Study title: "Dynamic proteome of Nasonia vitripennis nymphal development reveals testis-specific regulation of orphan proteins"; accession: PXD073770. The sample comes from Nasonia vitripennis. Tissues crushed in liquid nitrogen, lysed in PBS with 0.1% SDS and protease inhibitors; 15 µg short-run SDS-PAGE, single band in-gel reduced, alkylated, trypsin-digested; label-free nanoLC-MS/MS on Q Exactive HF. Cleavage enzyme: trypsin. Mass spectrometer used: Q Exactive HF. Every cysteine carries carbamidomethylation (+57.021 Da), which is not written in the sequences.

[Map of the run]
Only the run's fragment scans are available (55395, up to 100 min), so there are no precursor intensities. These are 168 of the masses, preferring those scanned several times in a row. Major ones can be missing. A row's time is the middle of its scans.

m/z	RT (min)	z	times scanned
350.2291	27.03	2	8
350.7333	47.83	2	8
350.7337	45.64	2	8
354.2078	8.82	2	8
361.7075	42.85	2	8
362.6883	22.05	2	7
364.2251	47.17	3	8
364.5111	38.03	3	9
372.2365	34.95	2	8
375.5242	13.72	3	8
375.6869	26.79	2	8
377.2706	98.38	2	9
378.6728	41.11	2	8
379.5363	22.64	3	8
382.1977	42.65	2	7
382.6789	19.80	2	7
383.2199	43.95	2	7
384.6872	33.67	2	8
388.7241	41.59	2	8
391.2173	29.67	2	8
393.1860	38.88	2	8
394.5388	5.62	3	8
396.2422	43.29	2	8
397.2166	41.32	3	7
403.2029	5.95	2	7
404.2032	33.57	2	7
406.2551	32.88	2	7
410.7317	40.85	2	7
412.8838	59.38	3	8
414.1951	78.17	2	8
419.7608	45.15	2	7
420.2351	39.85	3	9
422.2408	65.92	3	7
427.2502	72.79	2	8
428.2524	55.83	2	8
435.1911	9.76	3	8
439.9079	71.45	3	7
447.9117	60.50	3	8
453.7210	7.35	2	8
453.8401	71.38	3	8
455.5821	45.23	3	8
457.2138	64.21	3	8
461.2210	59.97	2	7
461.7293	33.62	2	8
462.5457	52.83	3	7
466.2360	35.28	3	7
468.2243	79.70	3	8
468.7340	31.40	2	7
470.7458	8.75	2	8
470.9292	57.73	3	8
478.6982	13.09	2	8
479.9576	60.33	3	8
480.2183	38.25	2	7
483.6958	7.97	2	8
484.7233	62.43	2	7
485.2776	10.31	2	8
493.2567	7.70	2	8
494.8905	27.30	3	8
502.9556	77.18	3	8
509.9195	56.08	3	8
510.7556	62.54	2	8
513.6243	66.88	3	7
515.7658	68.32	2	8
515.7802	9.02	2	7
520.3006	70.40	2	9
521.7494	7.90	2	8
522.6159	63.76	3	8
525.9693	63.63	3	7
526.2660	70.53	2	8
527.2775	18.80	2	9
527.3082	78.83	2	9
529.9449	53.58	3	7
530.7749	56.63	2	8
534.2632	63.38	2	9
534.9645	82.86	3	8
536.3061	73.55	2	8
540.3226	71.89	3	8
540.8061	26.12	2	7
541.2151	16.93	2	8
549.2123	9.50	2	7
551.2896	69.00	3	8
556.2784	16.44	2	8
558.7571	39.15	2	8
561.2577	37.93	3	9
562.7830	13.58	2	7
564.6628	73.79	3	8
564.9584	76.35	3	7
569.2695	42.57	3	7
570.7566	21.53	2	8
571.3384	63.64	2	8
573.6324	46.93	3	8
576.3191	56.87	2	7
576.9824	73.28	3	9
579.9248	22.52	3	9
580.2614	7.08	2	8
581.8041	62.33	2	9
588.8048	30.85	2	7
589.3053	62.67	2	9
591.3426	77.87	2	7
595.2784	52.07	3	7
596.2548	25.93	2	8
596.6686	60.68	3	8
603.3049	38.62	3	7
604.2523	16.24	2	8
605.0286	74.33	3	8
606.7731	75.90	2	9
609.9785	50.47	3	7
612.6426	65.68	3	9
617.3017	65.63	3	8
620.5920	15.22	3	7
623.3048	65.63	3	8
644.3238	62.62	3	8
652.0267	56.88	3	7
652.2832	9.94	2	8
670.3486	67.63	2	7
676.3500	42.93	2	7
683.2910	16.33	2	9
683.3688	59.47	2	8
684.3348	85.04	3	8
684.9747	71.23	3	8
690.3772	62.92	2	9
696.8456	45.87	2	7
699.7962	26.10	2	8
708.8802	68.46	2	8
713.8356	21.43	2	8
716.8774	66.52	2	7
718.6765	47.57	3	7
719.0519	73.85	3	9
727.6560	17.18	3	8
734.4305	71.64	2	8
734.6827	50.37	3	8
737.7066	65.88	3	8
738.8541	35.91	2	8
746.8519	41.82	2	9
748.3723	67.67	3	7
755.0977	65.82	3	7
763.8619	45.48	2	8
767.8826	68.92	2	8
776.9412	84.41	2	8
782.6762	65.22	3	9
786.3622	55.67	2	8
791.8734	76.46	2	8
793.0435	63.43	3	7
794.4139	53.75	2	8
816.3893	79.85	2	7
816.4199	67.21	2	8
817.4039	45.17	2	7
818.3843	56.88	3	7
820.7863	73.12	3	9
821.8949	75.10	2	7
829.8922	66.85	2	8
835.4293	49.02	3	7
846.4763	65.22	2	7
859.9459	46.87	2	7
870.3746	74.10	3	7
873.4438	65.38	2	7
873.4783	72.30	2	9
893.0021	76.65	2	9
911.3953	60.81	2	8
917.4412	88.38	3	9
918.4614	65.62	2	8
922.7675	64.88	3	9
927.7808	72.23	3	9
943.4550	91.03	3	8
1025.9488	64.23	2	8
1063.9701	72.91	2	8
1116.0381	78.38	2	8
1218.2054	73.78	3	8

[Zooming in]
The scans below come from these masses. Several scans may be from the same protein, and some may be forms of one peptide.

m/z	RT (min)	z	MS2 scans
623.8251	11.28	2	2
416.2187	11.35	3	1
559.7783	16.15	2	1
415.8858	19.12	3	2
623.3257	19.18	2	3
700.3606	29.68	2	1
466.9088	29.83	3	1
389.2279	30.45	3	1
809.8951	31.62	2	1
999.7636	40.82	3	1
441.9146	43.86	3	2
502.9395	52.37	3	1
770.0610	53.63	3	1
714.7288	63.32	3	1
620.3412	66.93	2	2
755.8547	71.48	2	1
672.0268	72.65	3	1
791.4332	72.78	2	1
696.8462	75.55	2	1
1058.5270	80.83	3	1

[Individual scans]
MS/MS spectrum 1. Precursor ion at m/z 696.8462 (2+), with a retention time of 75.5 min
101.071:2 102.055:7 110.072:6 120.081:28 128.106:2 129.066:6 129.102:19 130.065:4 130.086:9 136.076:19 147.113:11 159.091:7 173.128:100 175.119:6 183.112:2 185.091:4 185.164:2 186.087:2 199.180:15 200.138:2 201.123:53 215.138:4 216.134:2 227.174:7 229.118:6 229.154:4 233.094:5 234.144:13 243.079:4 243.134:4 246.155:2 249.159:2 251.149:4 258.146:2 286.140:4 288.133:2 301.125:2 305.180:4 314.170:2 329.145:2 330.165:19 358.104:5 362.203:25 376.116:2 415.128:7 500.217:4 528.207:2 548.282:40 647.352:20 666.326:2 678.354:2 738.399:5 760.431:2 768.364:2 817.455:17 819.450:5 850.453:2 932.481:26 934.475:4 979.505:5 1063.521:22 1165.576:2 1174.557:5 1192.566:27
Potential peptides:
#1 SIEMDGLVWGASK: 99%
Protein: Elongation factor 1-beta (A0A7M7G5E6)
Identified fragments:
147.113	y1 +K
234.144	y2 +S
305.180	y3 +A
362.203	y4 +G
548.282	y5 +W
647.352	y6 +V
760.431	y7 +L
817.455	y8 +G
932.481	y9 +D
1063.521	y10 +M
1192.566	y11 +E
201.123	b2 +SI
330.165	b3 +E
129.102	y1-H2O
130.086	y1-NH3
216.134	y2-H2O
1174.557	y11-H2O
183.112	b2-H2O
173.128	a2
101.071	int GA-CO
129.066	int GA
215.138	int IE-CO
243.134	int IE
286.140	int DGL
358.104	int EMD-H2O
376.116	int EMD
102.055	imm E
159.091	imm W

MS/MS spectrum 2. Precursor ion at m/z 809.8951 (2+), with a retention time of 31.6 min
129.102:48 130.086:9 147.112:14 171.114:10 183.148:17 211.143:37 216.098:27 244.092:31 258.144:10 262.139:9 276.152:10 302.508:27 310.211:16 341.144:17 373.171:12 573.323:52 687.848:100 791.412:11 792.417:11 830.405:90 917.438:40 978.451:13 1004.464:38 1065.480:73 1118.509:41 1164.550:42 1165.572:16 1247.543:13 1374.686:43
Potential peptides:
#1 LPEKM[Oxidation]SSGM[Oxidation]DPVPAK: 90%
Protein: SH3 domain-binding protein 5-like (A0A7M7HD33)
Identified fragments:
147.112	y1 +K
830.405	y8
917.438	y9 +S
1004.464	y10 +S
211.143	b2 +LP
129.102	y1-H2O
130.086	y1-NH3
183.148	a2

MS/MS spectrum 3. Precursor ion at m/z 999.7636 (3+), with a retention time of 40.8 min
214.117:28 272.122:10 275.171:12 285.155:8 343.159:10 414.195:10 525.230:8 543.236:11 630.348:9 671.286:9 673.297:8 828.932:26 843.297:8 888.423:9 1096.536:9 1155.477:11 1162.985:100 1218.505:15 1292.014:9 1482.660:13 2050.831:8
Potential peptides:
#1 AAAAEEQPQEDEEDGAEEAHNAEALDAGK at M+2: 90%
Protein: DDRGK domain-containing protein 1 (100120755, A0A7M7G9M6)
Identified fragments:
275.171	y3 +AGK
888.423	y9
1096.536	y11 +AH
1482.660	y15
1162.985	y22++
214.117	b3 +AAA
285.155	b4 +A
414.195	b5 +E
543.236	b6 +E
671.286	b7 +Q
1218.505	y23-NH3++
525.230	b6-H2O
272.122	int AAE
343.159	int AAAE

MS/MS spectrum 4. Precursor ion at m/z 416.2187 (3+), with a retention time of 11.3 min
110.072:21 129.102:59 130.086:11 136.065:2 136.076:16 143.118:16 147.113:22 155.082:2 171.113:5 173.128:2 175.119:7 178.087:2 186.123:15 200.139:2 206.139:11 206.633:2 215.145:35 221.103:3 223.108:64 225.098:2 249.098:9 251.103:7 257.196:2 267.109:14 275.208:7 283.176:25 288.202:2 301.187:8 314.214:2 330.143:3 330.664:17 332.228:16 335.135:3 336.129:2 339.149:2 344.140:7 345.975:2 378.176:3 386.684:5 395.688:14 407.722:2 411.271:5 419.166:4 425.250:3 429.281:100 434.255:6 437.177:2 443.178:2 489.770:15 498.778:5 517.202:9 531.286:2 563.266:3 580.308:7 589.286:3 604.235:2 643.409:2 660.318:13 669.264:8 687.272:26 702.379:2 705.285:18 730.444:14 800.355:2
Potential peptides:
#1 SYEHSTLPGKK: 99%
Protein: Elongation factor 1-beta (A0A7M7G5E6)
Identified fragments:
147.113	y1 +K
275.208	y2 +K
332.228	y3 +G
429.281	y4 +P
215.145	y4++
643.409	y6 +TL
730.444	y7 +S
434.255	y8++ +H
498.778	y9++ +E
580.308	y10++ +Y
251.103	b2 +SY
517.202	b4 +EH
604.235	b5 +S
705.285	b6 +T
129.102	y1-H2O
130.086	y1-NH3
257.196	y2-H2O
411.271	y4-H2O
206.633	y4-NH3++
425.250	y8-H2O++
489.770	y9-H2O++
687.272	b6-H2O
344.140	b6-H2O++
800.355	b7-H2O
223.108	a2
155.082	int PG
186.123	int GK
225.098	int HS
249.098	int EH-H2O
267.109	int EH
283.176	int PGK
110.072	imm H
136.076	imm Y

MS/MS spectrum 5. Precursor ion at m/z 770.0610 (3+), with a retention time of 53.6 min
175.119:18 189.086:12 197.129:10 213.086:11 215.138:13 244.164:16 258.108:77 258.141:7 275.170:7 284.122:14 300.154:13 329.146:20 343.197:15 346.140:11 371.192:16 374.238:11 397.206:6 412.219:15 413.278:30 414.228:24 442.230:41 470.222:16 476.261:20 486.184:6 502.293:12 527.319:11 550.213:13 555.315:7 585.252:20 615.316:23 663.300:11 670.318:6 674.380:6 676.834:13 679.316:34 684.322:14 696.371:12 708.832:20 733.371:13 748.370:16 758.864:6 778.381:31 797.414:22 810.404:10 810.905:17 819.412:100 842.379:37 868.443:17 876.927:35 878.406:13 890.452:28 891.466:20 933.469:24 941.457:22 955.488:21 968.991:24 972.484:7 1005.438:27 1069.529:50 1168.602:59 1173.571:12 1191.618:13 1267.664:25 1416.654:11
Potential peptides:
#1 GAEIALDPDSAVVNSATGHQVQK at M+1: 99%
Protein: Neurexin-4 (A0A7M7Q7P0)
Identified fragments:
275.170	y2 +QK
374.238	y3 +V
502.293	y4 +Q
696.371	y6 +GH
797.414	y7 +T
955.488	y9 +SA
1069.529	y10 +N
1168.602	y11 +V
1267.664	y12 +V
819.412	y16++
876.927	y17++ +D
933.469	y18++ +L
968.991	y19++ +A
258.108	b3 +GAE
371.192	b4 +I
442.230	b5 +A
555.315	b6 +L
258.141	y2-NH3
810.404	y16-H2O++
810.905	y16-NH3++
343.197	a4
527.319	a6
213.086	int DP
300.154	int ALD
397.206	int ALDP
470.222	int PDSAV

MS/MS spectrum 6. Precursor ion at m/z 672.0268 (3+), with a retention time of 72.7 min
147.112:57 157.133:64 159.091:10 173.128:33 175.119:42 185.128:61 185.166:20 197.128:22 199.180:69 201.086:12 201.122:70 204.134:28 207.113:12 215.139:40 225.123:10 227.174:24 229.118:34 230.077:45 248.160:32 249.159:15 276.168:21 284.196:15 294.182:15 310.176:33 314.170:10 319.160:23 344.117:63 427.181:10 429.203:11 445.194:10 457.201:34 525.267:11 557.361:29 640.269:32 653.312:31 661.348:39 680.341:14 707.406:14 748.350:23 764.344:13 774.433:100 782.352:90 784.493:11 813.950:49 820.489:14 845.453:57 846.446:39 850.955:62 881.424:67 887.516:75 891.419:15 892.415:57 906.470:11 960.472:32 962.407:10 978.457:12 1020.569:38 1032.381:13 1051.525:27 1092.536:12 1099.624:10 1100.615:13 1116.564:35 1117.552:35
Potential peptides:
#1 LAEPPKVLDGLVEEDVYK: 99%
Protein: CAAX prenyl protease (A0A7M7QMY4)
Identified fragments:
147.112	y1 +K
310.176	y2 +Y
653.312	y5 +EDV
782.352	y6 +E
881.424	y7 +V
1051.525	y9 +GL
850.955	y15++
185.128	b2 +LA
314.170	b3 +E
1020.569	b10
764.344	y6-H2O
906.470	y16-H2O++
157.133	a2

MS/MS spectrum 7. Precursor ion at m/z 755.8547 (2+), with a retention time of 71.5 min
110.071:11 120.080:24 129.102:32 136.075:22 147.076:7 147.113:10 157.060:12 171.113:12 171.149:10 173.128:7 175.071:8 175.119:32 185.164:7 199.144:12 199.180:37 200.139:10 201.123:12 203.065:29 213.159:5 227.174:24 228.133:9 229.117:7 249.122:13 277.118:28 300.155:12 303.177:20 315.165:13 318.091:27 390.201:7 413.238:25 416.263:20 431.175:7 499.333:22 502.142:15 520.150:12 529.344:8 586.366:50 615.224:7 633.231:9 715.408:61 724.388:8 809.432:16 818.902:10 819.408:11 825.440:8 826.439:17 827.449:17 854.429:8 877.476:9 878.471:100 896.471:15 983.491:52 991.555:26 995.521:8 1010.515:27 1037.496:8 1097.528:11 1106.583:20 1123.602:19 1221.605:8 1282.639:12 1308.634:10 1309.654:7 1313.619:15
Potential peptides:
#1 SDSDDLYEGLLQR: 99%
Protein: CAAX prenyl protease (A0A7M7QMY4)
Identified fragments:
175.119	y1 +R
303.177	y2 +Q
416.263	y3 +L
529.344	y4 +L
586.366	y5 +G
715.408	y6 +E
878.471	y7 +Y
991.555	y8 +L
1106.583	y9 +D
1221.605	y10 +D
1308.634	y11 +S
203.065	b2 +SD
520.150	b5 +SDD
633.231	b6 +L
502.142	b5-H2O
615.224	b6-H2O
175.071	a2
171.113	int GL
199.180	int LL-CO
201.123	int DL-CO
227.174	int LL
229.117	int DL
300.155	int EGL
318.091	int DSD
413.238	int EGLL
431.175	int SDDL
136.075	imm Y

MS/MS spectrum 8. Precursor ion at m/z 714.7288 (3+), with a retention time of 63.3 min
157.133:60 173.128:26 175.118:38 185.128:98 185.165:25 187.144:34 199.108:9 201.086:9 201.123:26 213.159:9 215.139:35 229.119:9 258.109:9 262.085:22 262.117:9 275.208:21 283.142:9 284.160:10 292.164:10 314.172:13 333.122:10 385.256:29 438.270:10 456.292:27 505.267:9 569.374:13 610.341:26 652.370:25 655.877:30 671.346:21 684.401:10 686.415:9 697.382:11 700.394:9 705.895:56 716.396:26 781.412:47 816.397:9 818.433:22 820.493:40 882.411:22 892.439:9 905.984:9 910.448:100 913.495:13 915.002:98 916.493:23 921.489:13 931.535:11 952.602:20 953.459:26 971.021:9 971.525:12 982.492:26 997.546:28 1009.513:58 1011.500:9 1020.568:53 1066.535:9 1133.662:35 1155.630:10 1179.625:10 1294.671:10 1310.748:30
Compared with scan 6, the neutral mass is about 128.11 Da heavier. The peaks in common include that scan's b2, b3 and b10. Shifted by that mass: scan 6's y2 to 438.270 (y3 here), y5 to 781.412 (y6 here), y6 to 910.448 (y7 here), y7 to 1009.513 (y8 here), y9 to 1179.625 (y10 here).
Potential peptides:
#1 LAEPPKVLDGLVEEDVYKK: 99%
Protein: CAAX prenyl protease (A0A7M7QMY4)
Identified fragments:
275.208	y2 +KK
438.270	y3 +Y
652.370	y5 +DV
781.412	y6 +E
910.448	y7 +E
1009.513	y8 +V
505.267	y8++
1179.625	y10 +GL
1294.671	y11 +D
915.002	y16++
610.341	y16+++
185.128	b2 +LA
314.172	b3 +E
1020.568	b10
1133.662	b11 +L
892.439	y7-H2O
905.984	y16-H2O++
971.021	y17-NH3++
157.133	a2
185.165	int VL-CO
201.086	int AE
201.123	int LD-CO
213.159	int VL
229.119	int LD
292.164	int YK
971.525	y17-NH3++ 13C

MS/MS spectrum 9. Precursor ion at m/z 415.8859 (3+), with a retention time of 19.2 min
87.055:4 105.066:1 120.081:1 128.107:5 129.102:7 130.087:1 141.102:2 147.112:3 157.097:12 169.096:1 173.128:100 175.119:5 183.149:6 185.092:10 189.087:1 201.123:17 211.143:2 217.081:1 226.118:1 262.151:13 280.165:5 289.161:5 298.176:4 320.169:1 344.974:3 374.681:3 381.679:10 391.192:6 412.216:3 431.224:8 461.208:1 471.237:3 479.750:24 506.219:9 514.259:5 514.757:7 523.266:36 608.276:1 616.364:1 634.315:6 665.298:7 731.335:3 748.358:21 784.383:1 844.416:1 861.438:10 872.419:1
Potential peptides:
#1 SISPLNKDESR: 99%
Protein: Elongation factor 1-beta (A0A7M7G5E6)
Identified fragments:
175.119	y1 +R
262.151	y2 +S
391.192	y3 +E
506.219	y4 +D
634.315	y5 +K
748.358	y6 +N
374.681	y6++
861.438	y7 +L
431.224	y7++
479.750	y8++ +P
320.169	y8+++
523.266	y9++ +S
201.123	b2 +SI
731.335	y6-NH3
844.416	y7-NH3
471.237	y8-NH3++
514.259	y9-H2O++
514.757	y9-NH3++
173.128	a2
157.097	int SP-CO
183.149	int PL-CO
185.092	int SP
189.087	int ES-CO
211.143	int PL
217.081	int ES
280.165	int ISP-H2O
298.176	int ISP
412.216	int SPLN
87.055	imm N

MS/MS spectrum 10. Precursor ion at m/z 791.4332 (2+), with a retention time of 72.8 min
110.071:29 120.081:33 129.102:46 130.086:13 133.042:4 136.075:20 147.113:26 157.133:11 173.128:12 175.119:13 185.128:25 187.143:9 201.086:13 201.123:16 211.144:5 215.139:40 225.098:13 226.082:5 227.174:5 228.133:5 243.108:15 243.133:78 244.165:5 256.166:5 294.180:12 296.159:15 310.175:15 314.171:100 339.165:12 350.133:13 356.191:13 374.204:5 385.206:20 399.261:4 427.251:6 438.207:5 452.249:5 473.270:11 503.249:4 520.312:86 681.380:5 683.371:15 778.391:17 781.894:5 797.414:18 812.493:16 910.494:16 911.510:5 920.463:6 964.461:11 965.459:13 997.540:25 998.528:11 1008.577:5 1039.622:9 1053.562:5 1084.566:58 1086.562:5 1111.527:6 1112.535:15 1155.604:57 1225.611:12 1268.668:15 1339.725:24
Potential peptides:
#1 IEALASSLNYPLYK: 99%
Protein: CAAX prenyl protease (A0A7M7QMY4)
Identified fragments:
147.113	y1 +K
310.175	y2 +Y
520.312	y4 +PL
683.371	y5 +Y
797.414	y6 +N
910.494	y7 +L
997.540	y8 +S
1084.566	y9 +S
1155.604	y10 +A
1339.725	y12 +AL
243.133	b2 +IE
314.171	b3 +A
427.251	b4 +L
129.102	y1-H2O
130.086	y1-NH3
296.159	b3-H2O
215.139	a2
399.261	a4
157.133	int AL-CO
173.128	int SL-CO
185.128	int AL
201.086	int EA
201.123	int SL
211.144	int PL
228.133	int LN
256.166	int ALA
374.204	int YPL
385.206	int EALA
136.075	imm Y

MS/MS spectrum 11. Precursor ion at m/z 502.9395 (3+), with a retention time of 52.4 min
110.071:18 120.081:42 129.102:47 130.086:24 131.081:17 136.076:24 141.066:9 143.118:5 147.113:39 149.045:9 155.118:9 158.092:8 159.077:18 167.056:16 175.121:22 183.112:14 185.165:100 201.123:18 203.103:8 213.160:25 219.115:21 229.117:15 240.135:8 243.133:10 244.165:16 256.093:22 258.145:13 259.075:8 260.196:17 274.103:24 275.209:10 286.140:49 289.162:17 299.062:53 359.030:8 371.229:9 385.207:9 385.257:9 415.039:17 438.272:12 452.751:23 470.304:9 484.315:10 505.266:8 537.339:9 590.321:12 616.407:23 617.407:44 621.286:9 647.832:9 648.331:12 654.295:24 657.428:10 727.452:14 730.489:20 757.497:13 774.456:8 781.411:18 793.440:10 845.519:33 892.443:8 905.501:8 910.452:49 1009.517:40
Compared with scan 8, this peptide measures about 635.37 Da lighter. The peaks in common include that scan's y2, y3, y6, y7, y8 and y8++. Moved by the same mass: scan 8's b10 to 385.207 (b4 here).
Potential peptides:
#1 VLDGLVEEDVYKK: 99%
Protein: CAAX prenyl protease (A0A7M7QMY4)
Identified fragments:
147.113	y1 +K
275.209	y2 +K
438.272	y3 +Y
537.339	y4 +V
781.411	y6 +ED
910.452	y7 +E
1009.517	y8 +V
505.266	y8++
590.321	y10++ +GL
647.832	y11++ +D
213.160	b2 +VL
385.207	b4 +DG
129.102	y1-H2O
130.086	y1-NH3
892.443	y7-H2O
185.165	a2
286.140	int LDG
136.076	imm Y
648.331	y11++ 13C

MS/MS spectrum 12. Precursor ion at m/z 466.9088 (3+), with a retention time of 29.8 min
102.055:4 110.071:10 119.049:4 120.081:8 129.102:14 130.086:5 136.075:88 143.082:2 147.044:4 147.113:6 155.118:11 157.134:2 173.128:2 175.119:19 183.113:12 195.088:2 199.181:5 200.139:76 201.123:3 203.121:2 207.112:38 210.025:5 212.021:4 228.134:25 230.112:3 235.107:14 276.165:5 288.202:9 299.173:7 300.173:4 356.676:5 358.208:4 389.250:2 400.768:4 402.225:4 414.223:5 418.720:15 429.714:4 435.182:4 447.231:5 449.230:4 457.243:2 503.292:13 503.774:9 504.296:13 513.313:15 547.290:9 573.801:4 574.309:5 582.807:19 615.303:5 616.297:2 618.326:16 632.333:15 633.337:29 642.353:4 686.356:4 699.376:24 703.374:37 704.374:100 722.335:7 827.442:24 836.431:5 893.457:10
Potential peptides:
#1 YAASLGHGEPLQR: 99%
Protein: CAAX prenyl protease (A0A7M7QMY4)
Identified fragments:
175.119	y1 +R
513.313	y4 +PLQ
642.353	y5 +E
699.376	y6 +G
836.431	y7 +H
418.720	y7++
893.457	y8 +G
447.231	y8++
503.774	y9++ +L
547.290	y10++ +S
582.807	y11++ +A
618.326	y12++ +A
235.107	b2 +YA
573.801	y11-H2O++
207.112	a2
230.112	int AAS
102.055	imm E
110.071	imm H
136.075	imm Y
Likely co-fragmented peptide: NLAENITR, 2+, precursor 465.75. Ions: b2 228.134, y2 276.165, b3 299.173, y3 389.250, y4 503.292, y5 632.333, y6 703.374

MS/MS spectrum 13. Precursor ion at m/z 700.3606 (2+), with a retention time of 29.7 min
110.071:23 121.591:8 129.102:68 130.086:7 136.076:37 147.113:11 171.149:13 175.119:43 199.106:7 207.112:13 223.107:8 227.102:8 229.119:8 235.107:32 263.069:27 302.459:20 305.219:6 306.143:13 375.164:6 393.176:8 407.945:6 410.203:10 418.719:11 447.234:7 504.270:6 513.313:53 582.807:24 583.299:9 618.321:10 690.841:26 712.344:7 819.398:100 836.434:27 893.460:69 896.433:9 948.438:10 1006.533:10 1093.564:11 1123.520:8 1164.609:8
Potential peptides:
#1 YAASLGHGEPLQR at M+1: 99%
Protein: CAAX prenyl protease (A0A7M7QMY4)
Identified fragments:
175.119	y1 +R
513.313	y4 +PLQ
836.434	y7 +HGE
418.719	y7++
893.460	y8 +G
447.234	y8++
1006.533	y9 +L
1093.564	y10 +S
1164.609	y11 +A
582.807	y11++
618.321	y12++ +A
235.107	b2 +YA
306.143	b3 +A
393.176	b4 +S
819.398	y7-NH3
410.203	y7-NH3++
375.164	b4-H2O
207.112	a2
690.841	p-H2O++
199.106	int EP-CO
227.102	int EP
110.071	imm H
136.076	imm Y

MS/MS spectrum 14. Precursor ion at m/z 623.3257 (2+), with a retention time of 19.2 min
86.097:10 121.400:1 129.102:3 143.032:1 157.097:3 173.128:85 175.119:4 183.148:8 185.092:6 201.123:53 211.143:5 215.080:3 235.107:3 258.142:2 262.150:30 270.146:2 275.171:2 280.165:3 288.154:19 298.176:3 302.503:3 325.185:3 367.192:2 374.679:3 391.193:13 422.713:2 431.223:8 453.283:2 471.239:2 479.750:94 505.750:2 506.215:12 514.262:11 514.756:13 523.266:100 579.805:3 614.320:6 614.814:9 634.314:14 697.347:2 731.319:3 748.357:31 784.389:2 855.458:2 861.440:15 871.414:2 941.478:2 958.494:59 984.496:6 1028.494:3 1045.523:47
Same neutral mass as scan 9, at another charge and at about the same time. The peaks in common include scan 9's y4, y5, y6, y6++, y7, y7++, y8++ and y9++.
Potential peptides:
#1 SISPLNKDESR: 99%
Protein: Elongation factor 1-beta (A0A7M7G5E6)
Identified fragments:
175.119	y1 +R
262.150	y2 +S
391.193	y3 +E
506.215	y4 +D
634.314	y5 +K
748.357	y6 +N
374.679	y6++
861.440	y7 +L
431.223	y7++
958.494	y8 +P
479.750	y8++
1045.523	y9 +S
523.266	y9++
579.805	y10++ +I
201.123	b2 +SI
288.154	b3 +S
855.458	b8
984.496	b9 +E
422.713	y7-NH3++
471.239	y8-NH3++
1028.494	y9-NH3
514.262	y9-H2O++
514.756	y9-NH3++
270.146	b3-H2O
173.128	a2
614.320	p-H2O++
614.814	p-NH3++
157.097	int SP-CO
183.148	int PL-CO
185.092	int SP
211.143	int PL
280.165	int ISP-H2O
298.176	int ISP
325.185	int PLN
453.283	int PLNK
697.347	int PLNKDE
86.097	imm L/I

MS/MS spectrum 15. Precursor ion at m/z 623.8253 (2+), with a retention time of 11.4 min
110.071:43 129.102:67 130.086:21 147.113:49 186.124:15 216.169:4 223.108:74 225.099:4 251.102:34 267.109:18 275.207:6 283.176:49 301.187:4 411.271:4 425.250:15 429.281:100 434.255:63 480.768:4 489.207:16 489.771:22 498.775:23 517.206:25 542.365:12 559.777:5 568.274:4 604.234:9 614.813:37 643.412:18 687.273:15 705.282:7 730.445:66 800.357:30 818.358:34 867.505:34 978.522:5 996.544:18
The same neutral mass as scan 4, in a different charge state and at about the same time. Shared peaks include scan 4's b6, y1, y2, y4, y6, y7, y8++ and y9++.
Potential peptides:
#1 SYEHSTLPGKK: 99%
Protein: Elongation factor 1-beta (A0A7M7G5E6)
Identified fragments:
147.113	y1 +K
275.207	y2 +K
429.281	y4 +PG
542.365	y5 +L
643.412	y6 +T
730.445	y7 +S
867.505	y8 +H
434.255	y8++
996.544	y9 +E
498.775	y9++
251.102	b2 +SY
517.206	b4 +EH
604.234	b5 +S
705.282	b6 +T
818.358	b7 +L
129.102	y1-H2O
130.086	y1-NH3
411.271	y4-H2O
425.250	y8-H2O++
489.771	y9-H2O++
687.273	b6-H2O
800.357	b7-H2O
223.108	a2
489.207	a4
614.813	p-H2O++
186.124	int GK
225.099	int HS
267.109	int EH
283.176	int PGK
110.071	imm H

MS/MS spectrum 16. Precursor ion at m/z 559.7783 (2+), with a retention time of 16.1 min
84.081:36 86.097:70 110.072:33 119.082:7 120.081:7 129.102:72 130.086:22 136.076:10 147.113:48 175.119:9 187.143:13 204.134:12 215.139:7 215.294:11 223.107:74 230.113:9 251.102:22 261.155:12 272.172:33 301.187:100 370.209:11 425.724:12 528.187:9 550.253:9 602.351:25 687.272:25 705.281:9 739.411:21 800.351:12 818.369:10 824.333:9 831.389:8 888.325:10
Compared with scan 4, the neutral mass is about 128.09 Da lighter. Shared peaks include that scan's b2, b6 and y1. Shifted by that mass, divided by the ion's charge: that scan's y3 to 204.134 (y2 here), y4 to 301.187 (y3 here), y7 to 602.351 (y6 here), y8++ to 370.209 (y7++ here).
Potential peptides:
#1 SYEHSTLPGK: 99%
Protein: Elongation factor 1-beta (A0A7M7G5E6)
Identified fragments:
147.113	y1 +K
204.134	y2 +G
301.187	y3 +P
602.351	y6 +STL
739.411	y7 +H
370.209	y7++
251.102	b2 +SY
705.281	b6
818.369	b7 +L
129.102	y1-H2O
130.086	y1-NH3
425.724	y8-H2O++
687.272	b6-H2O
800.351	b7-H2O
223.107	a2
187.143	int TL-CO
215.139	int TL
84.081	imm K-NH3
86.097	imm L/I
110.072	imm H
136.076	imm Y

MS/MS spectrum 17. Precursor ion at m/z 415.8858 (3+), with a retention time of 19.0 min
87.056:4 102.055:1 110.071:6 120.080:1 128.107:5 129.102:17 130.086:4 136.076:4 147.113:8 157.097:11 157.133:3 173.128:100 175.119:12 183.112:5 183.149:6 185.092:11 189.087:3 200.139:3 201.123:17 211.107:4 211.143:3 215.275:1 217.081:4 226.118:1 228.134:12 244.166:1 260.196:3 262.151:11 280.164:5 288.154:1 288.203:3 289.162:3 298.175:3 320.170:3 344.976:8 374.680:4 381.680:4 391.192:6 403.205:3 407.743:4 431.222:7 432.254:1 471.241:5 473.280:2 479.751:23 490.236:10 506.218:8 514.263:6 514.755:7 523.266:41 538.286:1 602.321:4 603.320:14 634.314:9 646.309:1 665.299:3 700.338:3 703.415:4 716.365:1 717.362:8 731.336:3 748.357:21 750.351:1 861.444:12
The same precursor as scan 9 and at about the same time. The peaks in common include scan 9's y5, y6, y6++, y7, y7++, y8++, y8+++ and y9++.
Potential peptides:
#1 SISPLNKDESR: 99%
Protein: Elongation factor 1-beta (A0A7M7G5E6)
Identified fragments:
175.119	y1 +R
262.151	y2 +S
391.192	y3 +E
506.218	y4 +D
634.314	y5 +K
748.357	y6 +N
374.680	y6++
861.444	y7 +L
431.222	y7++
479.751	y8++ +P
320.170	y8+++
523.266	y9++ +S
201.123	b2 +SI
288.154	b3 +S
731.336	y6-NH3
471.241	y8-NH3++
514.263	y9-H2O++
514.755	y9-NH3++
183.112	b2-H2O
173.128	a2
157.097	int SP-CO
183.149	int PL-CO
185.092	int SP
189.087	int ES-CO
211.143	int PL
217.081	int ES
280.164	int ISP-H2O
298.175	int ISP
87.056	imm N
102.055	imm E
Likely co-fragmented peptide: LNLSNNR, 2+, precursor 415.73. Ions: b2 228.134, y2 289.162, y3 403.205, y4 490.236, y5 603.320, y6 717.362

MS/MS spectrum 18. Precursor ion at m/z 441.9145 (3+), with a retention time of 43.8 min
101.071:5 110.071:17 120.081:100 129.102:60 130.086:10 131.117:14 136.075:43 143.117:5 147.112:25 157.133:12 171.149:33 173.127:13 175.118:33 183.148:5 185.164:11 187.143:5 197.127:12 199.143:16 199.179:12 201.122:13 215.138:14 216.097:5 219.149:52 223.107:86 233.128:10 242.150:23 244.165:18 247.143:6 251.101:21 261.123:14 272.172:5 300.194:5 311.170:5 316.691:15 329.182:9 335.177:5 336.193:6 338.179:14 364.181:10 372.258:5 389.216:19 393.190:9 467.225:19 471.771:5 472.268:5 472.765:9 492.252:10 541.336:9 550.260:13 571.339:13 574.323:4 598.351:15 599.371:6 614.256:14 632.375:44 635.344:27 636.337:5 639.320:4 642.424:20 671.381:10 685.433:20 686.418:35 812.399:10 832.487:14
Potential peptides:
#1 SYLQSLPYKPK: 99%
Protein: Mitogen-activated protein kinase 1 (A0A7M7Q3I4)
Identified fragments:
147.112	y1 +K
244.165	y2 +P
372.258	y3 +K
632.375	y5 +PY
316.691	y5++
832.487	y7 +SL
251.101	b2 +SY
364.181	b3 +L
129.102	y1-H2O
130.086	y1-NH3
471.771	y8-H2O++
472.268	y8-NH3++
223.107	a2
336.193	a3
311.170	int LQS-H2O
329.182	int LQS
389.216	int PYK
101.071	imm Q
136.075	imm Y

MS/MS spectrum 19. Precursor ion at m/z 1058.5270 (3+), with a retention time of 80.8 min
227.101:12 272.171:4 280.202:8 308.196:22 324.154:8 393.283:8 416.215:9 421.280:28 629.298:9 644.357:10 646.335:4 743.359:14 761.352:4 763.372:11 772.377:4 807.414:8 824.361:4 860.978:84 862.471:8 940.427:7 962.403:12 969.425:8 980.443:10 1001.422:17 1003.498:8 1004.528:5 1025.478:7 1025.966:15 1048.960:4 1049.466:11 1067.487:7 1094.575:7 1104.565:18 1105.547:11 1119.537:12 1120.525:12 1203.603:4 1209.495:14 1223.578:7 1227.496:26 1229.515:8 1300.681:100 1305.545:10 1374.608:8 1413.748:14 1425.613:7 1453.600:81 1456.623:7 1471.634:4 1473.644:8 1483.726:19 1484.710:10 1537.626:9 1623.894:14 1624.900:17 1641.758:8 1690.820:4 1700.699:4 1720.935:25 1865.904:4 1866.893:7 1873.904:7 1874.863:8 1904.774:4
Potential peptides:
#1 YQTVHTSYSCPEPPIIPVTFLTSSSYAK: 90%
Protein: Neurexin-4 (A0A7M7Q7P0)
Identified fragments:
743.359	y7
1003.498	y9 +FL
1104.565	y10 +T
1203.603	y11 +V
1300.681	y12 +P
1413.748	y13 +I
1623.894	y15 +PI
1720.935	y16 +P
860.978	y16++
629.298	b5
980.443	b8 +TSY
1067.487	b9 +S
1227.496	b10 +C
1453.600	b12 +PE
824.361	b14++ +PP
1873.904	b16 +II
1049.466	b9-H2O
1209.495	b10-H2O
1425.613	a12
227.101	int PE
308.196	int PPI
324.154	int PEP
421.280	int PPII
1624.900	y15 13C

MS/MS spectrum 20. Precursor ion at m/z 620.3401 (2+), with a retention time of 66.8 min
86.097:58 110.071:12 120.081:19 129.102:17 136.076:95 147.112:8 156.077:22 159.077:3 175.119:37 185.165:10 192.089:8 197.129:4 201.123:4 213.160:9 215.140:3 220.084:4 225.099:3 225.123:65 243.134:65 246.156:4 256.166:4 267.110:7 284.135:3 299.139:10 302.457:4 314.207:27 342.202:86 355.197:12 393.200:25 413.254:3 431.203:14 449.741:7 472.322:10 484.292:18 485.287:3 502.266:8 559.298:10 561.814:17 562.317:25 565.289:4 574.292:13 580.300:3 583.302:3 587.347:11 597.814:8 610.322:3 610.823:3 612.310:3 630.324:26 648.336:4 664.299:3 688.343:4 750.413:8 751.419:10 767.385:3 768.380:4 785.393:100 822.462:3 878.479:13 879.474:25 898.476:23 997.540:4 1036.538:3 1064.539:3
Potential peptides:
#1 DIILVSFNYR: 65%
Protein: Carboxylesterase type B domain-containing protein (A0A7M7Q6D8), if the peptide is right
Identified fragments:
175.119	y1 +R
785.393	y6
393.200	y6++
898.476	y7 +L
449.741	y7++
342.202	b3 +DII
767.385	y6-H2O
201.123	a2
314.207	a3
185.165	int LV-CO
213.160	int LV
86.097	imm L/I
120.081	imm F
136.076	imm Y

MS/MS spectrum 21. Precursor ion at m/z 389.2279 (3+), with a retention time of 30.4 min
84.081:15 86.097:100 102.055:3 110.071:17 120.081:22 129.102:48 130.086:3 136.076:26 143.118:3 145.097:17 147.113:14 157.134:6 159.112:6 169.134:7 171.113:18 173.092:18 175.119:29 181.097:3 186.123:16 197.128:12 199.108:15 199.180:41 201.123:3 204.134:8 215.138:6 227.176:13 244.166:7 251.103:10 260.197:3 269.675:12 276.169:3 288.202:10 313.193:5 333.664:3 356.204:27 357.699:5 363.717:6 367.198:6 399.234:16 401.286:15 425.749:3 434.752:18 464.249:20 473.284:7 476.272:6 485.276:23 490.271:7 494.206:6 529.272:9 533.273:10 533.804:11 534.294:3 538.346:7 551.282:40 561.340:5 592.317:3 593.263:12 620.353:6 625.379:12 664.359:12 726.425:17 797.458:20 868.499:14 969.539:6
Potential peptides:
#1 VPTAATSHLLR: 99%
Protein: Elongation factor 1-beta (A0A7M7G5E6)
Identified fragments:
175.119	y1 +R
288.202	y2 +L
401.286	y3 +L
538.346	y4 +H
269.675	y4++
625.379	y5 +S
313.193	y5++
726.425	y6 +T
363.717	y6++
797.458	y7 +A
399.234	y7++
868.499	y8 +A
434.752	y8++
969.539	y9 +T
485.276	y9++
533.804	y10++ +P
356.204	y10+++
197.128	b2 +VP
425.749	y8-H2O++
476.272	y9-H2O++
169.134	a2
145.097	int TA-CO
171.113	int PT-CO
173.092	int TA
181.097	int PT-H2O
199.108	int PT
199.180	int LL-CO
227.176	int LL
86.097	imm L/I
110.071	imm H

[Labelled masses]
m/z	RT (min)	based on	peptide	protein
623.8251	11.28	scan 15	SYEHSTLPGKK	Elongation factor 1-beta (A0A7M7G5E6)
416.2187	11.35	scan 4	SYEHSTLPGKK	Elongation factor 1-beta (A0A7M7G5E6)
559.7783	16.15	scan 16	SYEHSTLPGK	Elongation factor 1-beta (A0A7M7G5E6)
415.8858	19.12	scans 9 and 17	SISPLNKDESR	Elongation factor 1-beta (A0A7M7G5E6)
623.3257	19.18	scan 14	SISPLNKDESR	Elongation factor 1-beta (A0A7M7G5E6)
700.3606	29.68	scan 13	YAASLGHGEPLQR at M+1	CAAX prenyl protease (A0A7M7QMY4)
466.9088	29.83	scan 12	YAASLGHGEPLQR	CAAX prenyl protease (A0A7M7QMY4)
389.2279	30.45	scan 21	VPTAATSHLLR	Elongation factor 1-beta (A0A7M7G5E6)
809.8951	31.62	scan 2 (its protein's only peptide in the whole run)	LPEKM[Oxidation]SSGM[Oxidation]DPVPAK	SH3 domain-binding protein 5-like (A0A7M7HD33) (rests on one peptide)
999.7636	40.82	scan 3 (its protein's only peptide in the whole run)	AAAAEEQPQEDEEDGAEEAHNAEALDAGK at M+2	DDRGK domain-containing protein 1 (A0A7M7G9M6) (rests on one peptide)
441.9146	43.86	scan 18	SYLQSLPYKPK	Mitogen-activated protein kinase 1 (A0A7M7Q3I4)
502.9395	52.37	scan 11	VLDGLVEEDVYKK	CAAX prenyl protease (A0A7M7QMY4)
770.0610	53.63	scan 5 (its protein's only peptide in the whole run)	GAEIALDPDSAVVNSATGHQVQK at M+1	Neurexin-4 (A0A7M7Q7P0) (rests on one peptide)
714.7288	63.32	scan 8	LAEPPKVLDGLVEEDVYKK	CAAX prenyl protease (A0A7M7QMY4)
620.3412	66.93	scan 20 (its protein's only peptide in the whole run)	DIILVSFNYR (uncertain)	Carboxylesterase type B domain-containing protein (A0A7M7Q6D8), if the peptide is right (rests on one peptide)
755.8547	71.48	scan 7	SDSDDLYEGLLQR	CAAX prenyl protease (A0A7M7QMY4)
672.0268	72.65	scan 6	LAEPPKVLDGLVEEDVYK	CAAX prenyl protease (A0A7M7QMY4)
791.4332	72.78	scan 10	IEALASSLNYPLYK	CAAX prenyl protease (A0A7M7QMY4)
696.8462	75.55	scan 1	SIEMDGLVWGASK	Elongation factor 1-beta (A0A7M7G5E6)
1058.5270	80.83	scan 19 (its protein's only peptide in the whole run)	YQTVHTSYSCPEPPIIPVTFLTSSSYAK	Neurexin-4 (A0A7M7Q7P0) (rests on one peptide)

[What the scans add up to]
- Scans 1, 4, 9, 14, 15, 16, 17 and 21: 5 peptides of Elongation factor 1-beta (A0A7M7G5E6). These scans cover residues 44-54, 61-82 and 157-169 of its 218 residues.
- Scans 5 and 19: 2 peptides of Neurexin-4 (A0A7M7Q7P0). These scans cover residues 344-371 and 1241-1263 of its 1269 residues.
- Scans 6, 7, 8, 10, 11, 12 and 13: 6 peptides of CAAX prenyl protease (A0A7M7QMY4). These scans cover residues 15-27, 58-76, 249-262 and 434-446 of its 486 residues.